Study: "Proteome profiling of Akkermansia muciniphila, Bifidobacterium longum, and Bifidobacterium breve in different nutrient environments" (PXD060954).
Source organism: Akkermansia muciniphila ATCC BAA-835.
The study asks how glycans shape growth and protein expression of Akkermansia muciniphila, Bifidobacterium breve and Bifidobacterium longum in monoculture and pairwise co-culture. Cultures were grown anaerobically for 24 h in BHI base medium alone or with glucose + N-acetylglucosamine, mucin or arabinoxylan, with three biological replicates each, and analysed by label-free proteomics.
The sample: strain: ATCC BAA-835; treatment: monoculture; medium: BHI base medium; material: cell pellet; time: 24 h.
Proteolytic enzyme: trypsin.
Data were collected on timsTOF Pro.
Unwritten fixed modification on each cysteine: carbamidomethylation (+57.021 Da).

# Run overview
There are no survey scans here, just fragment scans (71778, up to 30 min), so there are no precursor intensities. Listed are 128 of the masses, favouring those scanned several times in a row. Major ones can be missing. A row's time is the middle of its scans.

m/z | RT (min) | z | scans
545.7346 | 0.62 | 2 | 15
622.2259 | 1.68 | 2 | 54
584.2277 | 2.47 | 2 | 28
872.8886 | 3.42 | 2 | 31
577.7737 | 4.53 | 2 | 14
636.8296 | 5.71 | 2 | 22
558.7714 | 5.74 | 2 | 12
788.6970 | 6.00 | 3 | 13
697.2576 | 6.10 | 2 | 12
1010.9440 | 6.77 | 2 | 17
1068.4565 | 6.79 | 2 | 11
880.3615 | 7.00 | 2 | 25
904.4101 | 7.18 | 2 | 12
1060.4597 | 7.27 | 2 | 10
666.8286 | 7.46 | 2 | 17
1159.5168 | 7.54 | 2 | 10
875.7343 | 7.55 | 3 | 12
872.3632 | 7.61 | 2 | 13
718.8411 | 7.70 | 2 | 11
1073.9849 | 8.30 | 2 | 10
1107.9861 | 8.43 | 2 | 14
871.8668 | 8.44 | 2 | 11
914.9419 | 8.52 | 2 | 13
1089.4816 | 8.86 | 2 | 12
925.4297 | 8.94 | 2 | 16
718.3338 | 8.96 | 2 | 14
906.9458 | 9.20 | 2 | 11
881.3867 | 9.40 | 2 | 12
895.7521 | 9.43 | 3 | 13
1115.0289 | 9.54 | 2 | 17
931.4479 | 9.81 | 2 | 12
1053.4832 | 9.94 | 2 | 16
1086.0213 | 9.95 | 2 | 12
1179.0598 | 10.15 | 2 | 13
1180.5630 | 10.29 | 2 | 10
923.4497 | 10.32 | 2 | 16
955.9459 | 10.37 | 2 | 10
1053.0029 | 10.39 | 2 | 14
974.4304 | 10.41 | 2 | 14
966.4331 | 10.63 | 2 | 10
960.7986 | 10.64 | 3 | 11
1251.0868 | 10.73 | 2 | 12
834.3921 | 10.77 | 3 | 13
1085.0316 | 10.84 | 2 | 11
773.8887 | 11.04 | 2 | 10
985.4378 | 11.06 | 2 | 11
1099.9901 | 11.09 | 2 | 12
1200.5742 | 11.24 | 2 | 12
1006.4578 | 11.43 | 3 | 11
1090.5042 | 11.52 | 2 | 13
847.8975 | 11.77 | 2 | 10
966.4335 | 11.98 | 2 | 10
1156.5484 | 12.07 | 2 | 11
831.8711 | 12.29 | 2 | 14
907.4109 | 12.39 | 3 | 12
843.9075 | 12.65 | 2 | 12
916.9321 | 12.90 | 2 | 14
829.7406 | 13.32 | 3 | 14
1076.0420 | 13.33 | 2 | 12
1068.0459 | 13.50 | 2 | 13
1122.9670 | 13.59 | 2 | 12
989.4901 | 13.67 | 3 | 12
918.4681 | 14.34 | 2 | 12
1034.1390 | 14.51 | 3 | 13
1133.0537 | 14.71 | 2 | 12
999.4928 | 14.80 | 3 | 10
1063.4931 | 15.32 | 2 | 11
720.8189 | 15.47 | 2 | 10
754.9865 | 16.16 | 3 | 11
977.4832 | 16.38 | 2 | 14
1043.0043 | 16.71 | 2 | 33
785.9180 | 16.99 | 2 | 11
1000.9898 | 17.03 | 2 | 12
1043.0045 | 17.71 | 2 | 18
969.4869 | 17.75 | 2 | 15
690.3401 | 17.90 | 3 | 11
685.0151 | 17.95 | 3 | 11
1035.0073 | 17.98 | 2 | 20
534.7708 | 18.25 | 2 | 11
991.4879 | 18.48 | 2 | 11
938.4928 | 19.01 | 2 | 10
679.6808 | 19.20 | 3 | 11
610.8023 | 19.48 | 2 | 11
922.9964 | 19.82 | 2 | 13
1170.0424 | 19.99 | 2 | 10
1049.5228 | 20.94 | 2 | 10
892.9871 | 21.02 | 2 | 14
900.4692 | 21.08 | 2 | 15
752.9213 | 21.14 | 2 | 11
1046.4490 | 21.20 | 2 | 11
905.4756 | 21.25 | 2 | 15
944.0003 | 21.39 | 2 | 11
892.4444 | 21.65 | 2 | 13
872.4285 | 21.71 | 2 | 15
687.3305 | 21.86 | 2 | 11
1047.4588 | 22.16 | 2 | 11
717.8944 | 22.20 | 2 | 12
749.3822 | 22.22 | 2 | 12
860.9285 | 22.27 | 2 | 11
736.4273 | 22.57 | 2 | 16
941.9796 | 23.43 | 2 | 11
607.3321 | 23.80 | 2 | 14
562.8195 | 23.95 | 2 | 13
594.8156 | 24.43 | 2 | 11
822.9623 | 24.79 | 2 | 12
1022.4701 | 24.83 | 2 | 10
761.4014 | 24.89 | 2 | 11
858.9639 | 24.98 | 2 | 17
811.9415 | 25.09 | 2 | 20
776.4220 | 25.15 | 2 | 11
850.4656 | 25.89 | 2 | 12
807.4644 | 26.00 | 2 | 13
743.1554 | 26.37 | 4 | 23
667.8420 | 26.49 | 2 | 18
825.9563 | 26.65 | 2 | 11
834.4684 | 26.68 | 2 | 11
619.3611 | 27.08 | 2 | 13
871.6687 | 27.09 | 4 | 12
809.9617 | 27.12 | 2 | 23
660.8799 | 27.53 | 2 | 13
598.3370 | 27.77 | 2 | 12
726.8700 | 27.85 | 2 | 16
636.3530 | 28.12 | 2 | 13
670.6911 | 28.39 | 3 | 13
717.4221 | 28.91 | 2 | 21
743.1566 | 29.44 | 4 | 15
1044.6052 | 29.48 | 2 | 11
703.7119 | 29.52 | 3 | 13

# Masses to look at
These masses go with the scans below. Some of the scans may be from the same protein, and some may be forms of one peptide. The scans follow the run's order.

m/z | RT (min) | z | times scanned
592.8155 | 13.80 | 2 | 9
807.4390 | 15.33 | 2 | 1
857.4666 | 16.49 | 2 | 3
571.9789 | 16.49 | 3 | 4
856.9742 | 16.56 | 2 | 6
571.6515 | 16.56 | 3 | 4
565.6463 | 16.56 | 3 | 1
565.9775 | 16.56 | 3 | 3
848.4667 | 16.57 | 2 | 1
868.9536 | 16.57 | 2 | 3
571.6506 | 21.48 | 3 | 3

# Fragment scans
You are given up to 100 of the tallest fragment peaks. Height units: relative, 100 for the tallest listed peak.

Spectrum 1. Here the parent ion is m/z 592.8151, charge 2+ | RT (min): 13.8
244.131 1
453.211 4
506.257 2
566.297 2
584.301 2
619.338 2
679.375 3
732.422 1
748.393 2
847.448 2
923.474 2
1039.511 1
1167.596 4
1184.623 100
Ions assigned: no ion series assigned
Rank 1: no peptide assigned

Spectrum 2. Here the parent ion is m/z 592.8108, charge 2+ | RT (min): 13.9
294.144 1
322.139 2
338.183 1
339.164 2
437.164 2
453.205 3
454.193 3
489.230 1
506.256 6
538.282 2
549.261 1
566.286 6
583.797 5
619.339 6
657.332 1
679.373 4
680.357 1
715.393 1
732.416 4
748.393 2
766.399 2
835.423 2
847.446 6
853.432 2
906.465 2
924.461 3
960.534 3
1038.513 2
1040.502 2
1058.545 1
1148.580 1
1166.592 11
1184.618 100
Ions assigned: no ion series assigned
Rank 1: unidentified

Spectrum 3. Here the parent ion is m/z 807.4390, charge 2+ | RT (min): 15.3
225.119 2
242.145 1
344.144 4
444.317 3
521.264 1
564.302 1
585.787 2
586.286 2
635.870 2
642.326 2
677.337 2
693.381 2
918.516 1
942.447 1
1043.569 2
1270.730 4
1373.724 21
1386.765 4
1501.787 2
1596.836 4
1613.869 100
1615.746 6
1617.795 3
Ions assigned: y4 = 444.32, y10 = 1043.57, y12 +VK = 1270.73, y12++ = 635.87, y13++ +D = 693.38, b3 +LDD = 344.14, b9 = 942.45, b10++ +V = 521.26, b11++ +E = 585.79, b12++ +I = 642.33, prec = 1613.87, b11++ isotope = 586.29
Rank 1: LDDVKDNAAVEIAIK - fairly high, 90%
Source protein: Uncharacterized protein (Amuc_1213, B2URF3)

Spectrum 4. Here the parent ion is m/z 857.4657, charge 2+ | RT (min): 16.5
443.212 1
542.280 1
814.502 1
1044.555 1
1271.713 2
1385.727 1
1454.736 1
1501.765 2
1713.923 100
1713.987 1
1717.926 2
Ions assigned: y8 = 814.50, y10 +DN(deam) = 1044.56, y12 +VK = 1271.71, y14 +DD = 1501.77, b4 = 443.21, b5 +V = 542.28, b14 = 1454.74, prec = 1713.92
Rank 1: VLDDVKDN(deam)AAVEIAIK - fairly high, 85%
Source protein: Uncharacterized protein (Amuc_1213, B2URF3)

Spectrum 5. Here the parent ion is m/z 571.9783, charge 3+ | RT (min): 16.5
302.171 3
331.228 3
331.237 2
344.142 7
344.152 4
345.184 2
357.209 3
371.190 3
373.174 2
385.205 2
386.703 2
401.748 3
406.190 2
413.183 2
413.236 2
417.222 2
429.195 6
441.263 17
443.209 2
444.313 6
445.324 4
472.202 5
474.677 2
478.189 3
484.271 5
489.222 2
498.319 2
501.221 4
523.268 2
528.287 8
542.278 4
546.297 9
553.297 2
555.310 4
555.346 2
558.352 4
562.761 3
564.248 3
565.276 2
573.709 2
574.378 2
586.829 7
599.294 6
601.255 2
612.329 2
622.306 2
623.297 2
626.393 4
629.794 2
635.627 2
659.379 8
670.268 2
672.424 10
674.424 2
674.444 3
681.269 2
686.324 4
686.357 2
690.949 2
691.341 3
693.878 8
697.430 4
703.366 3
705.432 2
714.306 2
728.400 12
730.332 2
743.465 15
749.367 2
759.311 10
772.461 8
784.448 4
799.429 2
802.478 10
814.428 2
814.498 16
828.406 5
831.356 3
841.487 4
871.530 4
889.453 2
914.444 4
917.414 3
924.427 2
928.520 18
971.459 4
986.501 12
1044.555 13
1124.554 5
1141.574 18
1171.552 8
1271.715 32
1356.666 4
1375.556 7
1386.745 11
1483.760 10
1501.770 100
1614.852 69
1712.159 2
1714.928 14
The same neutral mass as scan 4, in a different charge state and at about the same time. Recurring here: scan 4's b4, b5, y8, y10, y12 and y14.
Ions assigned: y3 +AIK = 331.24, y4 +I = 444.31, y6 +VE = 672.42, y7 +A = 743.47, y8 +A = 814.50, y10 +DN(deam) = 1044.56, y11++ +K = 586.83, y12 +V = 1271.72, y13 +D = 1386.75, y13++ = 693.88, y14 +D = 1501.77, y15 +L = 1614.85, b4 = 443.21, b5 +V = 542.28, b9 = 971.46, b11 +AV = 1141.57, y5-H2O = 555.35, y14-H2O = 1483.76, y15-NH3++ = 799.43, b11-NH3 = 1124.55, internal LDD = 344.14, internal AAVE = 371.19, internal AVEI = 413.24
Rank 1: VLDDVKDN(deam)AAVEIAIK - high, 98%
Source protein: Uncharacterized protein (Amuc_1213, B2URF3)

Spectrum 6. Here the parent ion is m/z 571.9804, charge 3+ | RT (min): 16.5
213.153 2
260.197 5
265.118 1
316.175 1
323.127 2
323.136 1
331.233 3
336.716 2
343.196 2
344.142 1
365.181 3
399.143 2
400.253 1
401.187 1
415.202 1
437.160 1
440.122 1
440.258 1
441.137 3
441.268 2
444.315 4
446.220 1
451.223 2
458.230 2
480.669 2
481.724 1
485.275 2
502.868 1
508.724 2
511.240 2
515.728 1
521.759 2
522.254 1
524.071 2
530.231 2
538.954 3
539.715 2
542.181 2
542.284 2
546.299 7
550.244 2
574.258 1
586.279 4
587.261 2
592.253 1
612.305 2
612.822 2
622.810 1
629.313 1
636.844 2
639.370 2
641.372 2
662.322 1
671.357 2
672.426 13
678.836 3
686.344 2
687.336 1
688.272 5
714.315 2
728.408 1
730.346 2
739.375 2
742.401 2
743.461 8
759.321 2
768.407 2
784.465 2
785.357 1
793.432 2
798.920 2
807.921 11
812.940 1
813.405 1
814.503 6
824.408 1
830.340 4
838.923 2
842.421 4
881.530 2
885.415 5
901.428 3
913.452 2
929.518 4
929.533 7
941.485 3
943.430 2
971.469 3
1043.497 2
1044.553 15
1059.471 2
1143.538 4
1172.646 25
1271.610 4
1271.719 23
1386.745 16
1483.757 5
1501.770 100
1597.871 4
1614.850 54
The same neutral mass as scan 4, in a different charge state and at about the same time. The peaks in common include scan 4's b5, y8, y10, y12 and y14.
Ions assigned: y2 +IK = 260.20, y3 +A = 331.23, y4 +I = 444.32, y6 +VE = 672.43, y6++ = 336.72, y7 +A = 743.46, y8 +A = 814.50, y9 +N(deam) = 929.53, y10 +D = 1044.55, y11 +K = 1172.65, y12 +V = 1271.72, y13 +D = 1386.75, y14 +D = 1501.77, y15 +L = 1614.85, y15++ = 807.92, y15+++ = 538.95, b5 = 542.28, b9 = 971.47, b10++ +A = 521.76, y14-H2O = 1483.76, y15-H2O++ = 798.92, internal DVK = 343.20, internal LDD = 344.14
Rank 1: VLDDVKDN(deam)AAVEIAIK - high, 99%
Source protein: Uncharacterized protein (Amuc_1213, B2URF3)

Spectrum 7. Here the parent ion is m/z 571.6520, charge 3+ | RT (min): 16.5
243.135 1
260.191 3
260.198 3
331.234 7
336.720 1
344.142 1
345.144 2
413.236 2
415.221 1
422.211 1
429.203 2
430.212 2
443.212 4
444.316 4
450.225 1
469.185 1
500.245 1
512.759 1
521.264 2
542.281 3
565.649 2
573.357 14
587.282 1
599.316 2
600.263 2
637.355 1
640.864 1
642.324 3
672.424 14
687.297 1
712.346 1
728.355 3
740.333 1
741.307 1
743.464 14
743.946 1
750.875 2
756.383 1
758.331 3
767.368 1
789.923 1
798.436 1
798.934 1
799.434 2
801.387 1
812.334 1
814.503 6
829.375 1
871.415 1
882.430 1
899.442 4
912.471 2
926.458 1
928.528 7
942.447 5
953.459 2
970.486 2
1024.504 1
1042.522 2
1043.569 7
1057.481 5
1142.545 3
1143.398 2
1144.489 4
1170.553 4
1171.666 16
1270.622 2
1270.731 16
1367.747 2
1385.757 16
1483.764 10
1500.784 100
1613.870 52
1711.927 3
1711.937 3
Against scan 5, the neutral mass is about 0.98 Da lighter. Recurring here: scan 5's b4, b5, y3, y4, y6, y7 and y8. Shifted by that mass: that scan's b9 to 970.49, y10 to 1043.57, y12 to 1270.73, y13 to 1385.76, y14 to 1500.78.
Ions assigned: y2 +IK = 260.20, y3 +A = 331.23, y4 +I = 444.32, y5 +E = 573.36, y6 +V = 672.42, y6++ = 336.72, y7 +A = 743.46, y8 +A = 814.50, y10 +DN = 1043.57, y11 +K = 1171.67, y12 +V = 1270.73, y13 +D = 1385.76, y14 +D = 1500.78, y15 +L = 1613.87, b4 = 443.21, b5 +V = 542.28, b8 +KDN = 899.44, b8++ = 450.23, b9 +A = 970.49, b10++ +A = 521.26, y13-H2O = 1367.75, y14-NH3 = 1483.76, y15-H2O++ = 798.44, b9-NH3 = 953.46, prec-H2O+++ = 565.65, internal EI = 243.14, internal LDD = 344.14, internal AVEI = 413.24, y15-H2O++ isotope = 798.93, y15-H2O++ 2nd isotope = 799.43
Rank 1: VLDDVKDNAAVEIAIK - high, 99%
Source protein: Uncharacterized protein (Amuc_1213, B2URF3)

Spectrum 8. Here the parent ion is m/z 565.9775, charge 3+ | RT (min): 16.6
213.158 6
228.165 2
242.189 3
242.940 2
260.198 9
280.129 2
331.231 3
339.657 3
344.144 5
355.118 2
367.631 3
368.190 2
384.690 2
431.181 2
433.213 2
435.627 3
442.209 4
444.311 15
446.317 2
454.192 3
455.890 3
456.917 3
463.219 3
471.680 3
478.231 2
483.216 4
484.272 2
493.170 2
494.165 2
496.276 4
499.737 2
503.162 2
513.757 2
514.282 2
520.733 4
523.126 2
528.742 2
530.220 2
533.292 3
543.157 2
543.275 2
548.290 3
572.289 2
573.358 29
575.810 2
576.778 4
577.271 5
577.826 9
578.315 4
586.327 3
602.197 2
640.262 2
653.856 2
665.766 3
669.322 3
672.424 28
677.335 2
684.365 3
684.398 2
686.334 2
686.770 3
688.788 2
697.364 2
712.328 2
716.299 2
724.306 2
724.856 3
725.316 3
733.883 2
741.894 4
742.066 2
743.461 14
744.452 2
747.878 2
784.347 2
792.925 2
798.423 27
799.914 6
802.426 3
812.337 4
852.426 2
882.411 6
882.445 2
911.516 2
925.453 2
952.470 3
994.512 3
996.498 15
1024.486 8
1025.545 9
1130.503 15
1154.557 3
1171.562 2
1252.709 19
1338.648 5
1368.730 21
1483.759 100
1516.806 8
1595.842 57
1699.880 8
Compared with scan 7, the neutral mass is about 17.02 Da lighter. Shared peaks include that scan's y2, y3, y4, y5, y6 and y7. Shifted by that mass: that scan's b8 to 882.41, y13 to 1368.73, y14 to 1483.76.
Ions assigned: y2 +IK = 260.20, y3 +A = 331.23, y4 +I = 444.31, y5 +E = 573.36, y6 +V = 672.42, y7 +A = 743.46, y9 +N(-nh3)A = 911.52, y11++ +KD = 577.83, y13 +DV = 1368.73, y13+++ = 456.92, y14 +D = 1483.76, b2 +VL = 213.16, b8 = 882.41, b10 +AA = 1024.49, b7-NH3++ = 384.69, a10 = 996.50, internal LDD = 344.14
Rank 1: VLDDVKDN(-nh3)AAVEIAIK - low, 60%
Source protein: Uncharacterized protein (Amuc_1213, B2URF3), if the peptide is right

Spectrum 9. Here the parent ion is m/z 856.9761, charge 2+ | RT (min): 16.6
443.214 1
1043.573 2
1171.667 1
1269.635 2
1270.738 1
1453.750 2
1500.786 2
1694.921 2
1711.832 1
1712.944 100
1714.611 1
Same neutral mass as scan 7, in a different charge state and at about the same time. The peaks in common include that scan's b4, y10, y11, y12 and y14.
Ions assigned: y10 = 1043.57, y11 +K = 1171.67, y12 +V = 1270.74, y14 +DD = 1500.79, b4 = 443.21, b12 = 1269.64, b14 +IA = 1453.75, prec = 1712.94
Rank 1: VLDDVKDNAAVEIAIK - fairly high, 90%
Source protein: Uncharacterized protein (Amuc_1213, B2URF3)

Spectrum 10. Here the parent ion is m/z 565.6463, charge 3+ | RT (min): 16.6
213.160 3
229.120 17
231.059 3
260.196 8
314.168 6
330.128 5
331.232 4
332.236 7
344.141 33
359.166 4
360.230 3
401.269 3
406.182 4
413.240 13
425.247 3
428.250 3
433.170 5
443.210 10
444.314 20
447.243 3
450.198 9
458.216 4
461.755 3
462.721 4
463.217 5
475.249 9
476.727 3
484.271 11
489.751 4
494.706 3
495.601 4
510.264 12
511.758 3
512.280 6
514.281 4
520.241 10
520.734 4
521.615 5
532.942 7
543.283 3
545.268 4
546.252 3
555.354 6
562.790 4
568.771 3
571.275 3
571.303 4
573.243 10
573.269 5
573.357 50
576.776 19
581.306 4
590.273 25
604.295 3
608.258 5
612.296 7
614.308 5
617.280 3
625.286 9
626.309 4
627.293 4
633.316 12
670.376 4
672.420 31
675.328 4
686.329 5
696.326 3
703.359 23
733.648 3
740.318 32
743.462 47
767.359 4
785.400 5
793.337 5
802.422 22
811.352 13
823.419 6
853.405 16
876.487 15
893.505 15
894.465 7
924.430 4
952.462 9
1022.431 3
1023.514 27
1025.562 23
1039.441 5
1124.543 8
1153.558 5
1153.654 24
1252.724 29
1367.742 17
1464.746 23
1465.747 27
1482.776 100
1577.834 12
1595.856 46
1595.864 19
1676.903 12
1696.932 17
Ions assigned: y2 +IK = 260.20, y3 +A = 331.23, y4 +I = 444.31, y5 +E = 573.36, y6 +V = 672.42, y7 +A = 743.46, y10 +D(-h2o)NA = 1025.56, y11 +K = 1153.65, y12 +V = 1252.72, y13 +D = 1367.74, y14 +D = 1482.78, y15 +L = 1595.86, b2 +VL = 213.16, b4 +DD = 443.21, b6 +VK = 670.38, b9 +D(-h2o)NA = 952.46, b10 +A = 1023.51, b12++ +VE = 626.31, y5-H2O = 555.35, y14-H2O = 1464.75, y14-NH3 = 1465.75, y15-H2O = 1577.83, internal DD = 231.06, internal EIA = 314.17, internal DDV = 330.13, internal LDD = 344.14, internal AVEI = 413.24
Rank 1: VLDDVKD(-h2o)NAAVEIAIK - very low, 35%
Source protein: Uncharacterized protein (Amuc_1213, B2URF3), if the peptide is right

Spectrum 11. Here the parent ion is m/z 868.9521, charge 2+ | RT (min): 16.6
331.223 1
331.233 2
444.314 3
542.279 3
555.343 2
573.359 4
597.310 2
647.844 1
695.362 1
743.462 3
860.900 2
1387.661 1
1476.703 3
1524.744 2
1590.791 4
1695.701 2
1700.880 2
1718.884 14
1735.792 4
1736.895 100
Compared with scan 7, the neutral mass is about 23.96 Da heavier. The peaks in common include that scan's b5, y3, y4, y5 and y7. Moved by the same mass: that scan's y14 to 1524.74.
Ions assigned: y3 +AIK = 331.23, y4 +I = 444.31, y5 +E = 573.36, y7 +AV = 743.46, y12++ = 647.84, y14 +DD = 1524.74, b5 = 542.28, b15 = 1590.79, y5-H2O = 555.34, prec = 1736.90
Rank 1: VLDDVKDNAAVEIAIK, carrying an aluminium ion in place of three protons (+23.958 Da) at an undetermined site - fairly high, 90%
Source protein: Uncharacterized protein (Amuc_1213, B2URF3)

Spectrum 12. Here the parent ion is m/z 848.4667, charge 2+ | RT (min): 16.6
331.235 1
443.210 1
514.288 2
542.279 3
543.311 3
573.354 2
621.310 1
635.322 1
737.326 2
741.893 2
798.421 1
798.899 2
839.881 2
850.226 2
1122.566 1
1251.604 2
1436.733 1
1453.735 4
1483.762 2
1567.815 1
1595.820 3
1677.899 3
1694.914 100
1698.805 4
Ions assigned: y3 +AIK = 331.24, y5 +EI = 573.35, y14 = 1483.76, b4 = 443.21, b5 +V = 542.28, b14 = 1436.73, a5 = 514.29
Rank 1: VLDDVKDN(-nh3)AAVEIAIK - very low, 30%
Source protein: Uncharacterized protein (Amuc_1213, B2URF3), if the peptide is right

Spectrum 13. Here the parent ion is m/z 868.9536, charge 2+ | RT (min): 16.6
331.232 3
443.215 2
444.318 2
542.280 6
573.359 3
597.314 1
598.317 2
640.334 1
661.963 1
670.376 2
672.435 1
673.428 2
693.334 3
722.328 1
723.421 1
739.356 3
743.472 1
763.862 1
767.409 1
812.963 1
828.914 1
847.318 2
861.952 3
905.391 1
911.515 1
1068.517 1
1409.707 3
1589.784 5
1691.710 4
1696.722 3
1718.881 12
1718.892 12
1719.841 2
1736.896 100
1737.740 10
Ions assigned: y3 +AIK = 331.23, y4 +I = 444.32, y5 +E = 573.36, y6 +V = 672.44, y7 +A = 743.47, y11++ = 598.32, y13 +DV = 1409.71, b4 = 443.22, b5 +V = 542.28, b6 +K = 670.38, b14++ = 739.36, y9-NH3 = 911.52, b8-H2O = 905.39, prec = 1736.90
Rank 1: VLDDVKDNAAVEIAIK with an aluminium ion in place of three protons (+23.958 Da) (unlocalised) - low, 40%
Source protein: Uncharacterized protein (Amuc_1213, B2URF3), if the peptide is right

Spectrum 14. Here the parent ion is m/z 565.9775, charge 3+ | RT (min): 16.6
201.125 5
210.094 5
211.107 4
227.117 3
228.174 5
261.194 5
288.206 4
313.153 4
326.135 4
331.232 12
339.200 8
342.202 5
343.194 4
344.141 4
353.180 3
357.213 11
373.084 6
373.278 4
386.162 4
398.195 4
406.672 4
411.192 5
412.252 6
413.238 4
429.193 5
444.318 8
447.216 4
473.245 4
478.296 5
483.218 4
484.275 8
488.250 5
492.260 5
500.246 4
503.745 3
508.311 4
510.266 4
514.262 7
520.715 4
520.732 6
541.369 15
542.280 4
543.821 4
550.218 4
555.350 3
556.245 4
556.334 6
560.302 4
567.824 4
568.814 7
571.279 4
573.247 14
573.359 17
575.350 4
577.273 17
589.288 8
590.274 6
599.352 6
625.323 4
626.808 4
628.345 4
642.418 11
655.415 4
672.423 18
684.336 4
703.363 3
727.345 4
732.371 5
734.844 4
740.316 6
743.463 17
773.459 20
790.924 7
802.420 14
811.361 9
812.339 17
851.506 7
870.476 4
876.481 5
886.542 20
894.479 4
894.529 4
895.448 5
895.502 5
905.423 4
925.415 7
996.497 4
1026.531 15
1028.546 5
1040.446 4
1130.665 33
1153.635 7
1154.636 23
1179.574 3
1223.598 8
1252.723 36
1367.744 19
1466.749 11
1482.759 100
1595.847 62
Ions assigned: y3 +AIK = 331.23, y4 +I = 444.32, y5 +E = 573.36, y6 +V = 672.42, y7 +A = 743.46, y11 = 1154.64, b5 = 542.28, b12++ = 626.81, y5-H2O = 555.35, y5-NH3 = 556.33, y11-H2O++ = 568.81, b10-H2O++ = 503.75, prec-NH3+++ = 560.30
Rank 1: VLDDVKDN(-nh3)AAVEIAIK - very low, 35%
Source protein: Uncharacterized protein (Amuc_1213, B2URF3), if the peptide is right

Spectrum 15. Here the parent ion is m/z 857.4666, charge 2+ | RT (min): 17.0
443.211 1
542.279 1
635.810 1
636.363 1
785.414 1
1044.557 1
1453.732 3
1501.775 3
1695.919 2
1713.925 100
Same neutral mass as scan 6, in a different charge state. Shared peaks include that scan's b5, y10 and y14.
Ions assigned: y10 = 1044.56, y12++ +VK = 636.36, y14 +DD = 1501.78, b4 = 443.21, b5 +V = 542.28, b12++ = 635.81, prec = 1713.93
Rank 1: VLDDVKDN(deam)AAVEIAIK - medium, 80%
Source protein: Uncharacterized protein (Amuc_1213, B2URF3), if the peptide is right

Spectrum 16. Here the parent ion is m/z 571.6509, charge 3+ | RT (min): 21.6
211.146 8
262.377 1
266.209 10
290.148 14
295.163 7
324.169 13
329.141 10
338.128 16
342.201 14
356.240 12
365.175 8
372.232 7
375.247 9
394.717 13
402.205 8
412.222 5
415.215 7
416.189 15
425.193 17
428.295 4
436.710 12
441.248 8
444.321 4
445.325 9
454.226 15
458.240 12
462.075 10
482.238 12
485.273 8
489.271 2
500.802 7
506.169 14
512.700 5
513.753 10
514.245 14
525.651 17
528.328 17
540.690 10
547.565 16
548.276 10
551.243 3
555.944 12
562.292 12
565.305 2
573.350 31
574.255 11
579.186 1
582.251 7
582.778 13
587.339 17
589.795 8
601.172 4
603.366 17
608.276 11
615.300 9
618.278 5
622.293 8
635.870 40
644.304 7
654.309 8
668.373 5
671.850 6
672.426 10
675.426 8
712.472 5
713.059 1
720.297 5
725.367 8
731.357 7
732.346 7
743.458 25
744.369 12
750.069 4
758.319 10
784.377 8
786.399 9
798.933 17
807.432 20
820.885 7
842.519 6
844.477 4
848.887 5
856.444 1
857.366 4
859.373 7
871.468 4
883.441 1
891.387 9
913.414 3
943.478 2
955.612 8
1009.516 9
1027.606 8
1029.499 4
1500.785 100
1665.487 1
The same precursor as scan 7, but 5 min later. Recurring here: scan 7's y4, y5, y6, y7 and y14.
Ions assigned: y4 = 444.32, y5 +E = 573.35, y6 +V = 672.43, y7 +A = 743.46, y7++ = 372.23, y12++ = 635.87, y14 +DD = 1500.79, y15++ +L = 807.43, y15-NH3++ = 798.93, b4-H2O = 425.19, b11-NH3++ = 562.29, internal VEI = 342.20
Rank 1: VLDDVKDNAAVEIAIK - fairly high, 90%
Source protein: Uncharacterized protein (Amuc_1213, B2URF3)

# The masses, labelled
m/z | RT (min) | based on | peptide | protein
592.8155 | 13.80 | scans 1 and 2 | unlabelled | -
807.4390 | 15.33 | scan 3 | LDDVKDNAAVEIAIK | Uncharacterized protein (B2URF3)
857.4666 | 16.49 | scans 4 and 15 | VLDDVKDN(deam)AAVEIAIK | Uncharacterized protein (B2URF3)
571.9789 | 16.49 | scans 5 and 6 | VLDDVKDN(deam)AAVEIAIK | Uncharacterized protein (B2URF3)
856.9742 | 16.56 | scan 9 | VLDDVKDNAAVEIAIK | Uncharacterized protein (B2URF3)
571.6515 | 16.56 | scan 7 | VLDDVKDNAAVEIAIK | Uncharacterized protein (B2URF3)
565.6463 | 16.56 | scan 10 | VLDDVKD(-h2o)NAAVEIAIK (only a guess) | Uncharacterized protein (B2URF3), if the peptide is right
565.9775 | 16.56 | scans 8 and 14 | VLDDVKDN(-nh3)AAVEIAIK (uncertain) | Uncharacterized protein (B2URF3), if the peptide is right
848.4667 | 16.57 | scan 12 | VLDDVKDN(-nh3)AAVEIAIK (only a guess) | Uncharacterized protein (B2URF3), if the peptide is right
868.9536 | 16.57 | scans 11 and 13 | VLDDVKDNAAVEIAIK + an aluminium ion in place of three protons (+23.958 Da) (site open) | Uncharacterized protein (B2URF3)
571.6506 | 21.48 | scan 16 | VLDDVKDNAAVEIAIK | Uncharacterized protein (B2URF3)

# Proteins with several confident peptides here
- Scans 3, 4, 5, 6, 7, 9, 11 and 16: 2 peptides of Uncharacterized protein (Amuc_1213, B2URF3). These scans cover residues 44-59 of its 147 residues. Scans 8, 10, 12, 13, 14 and 15 may belong here too.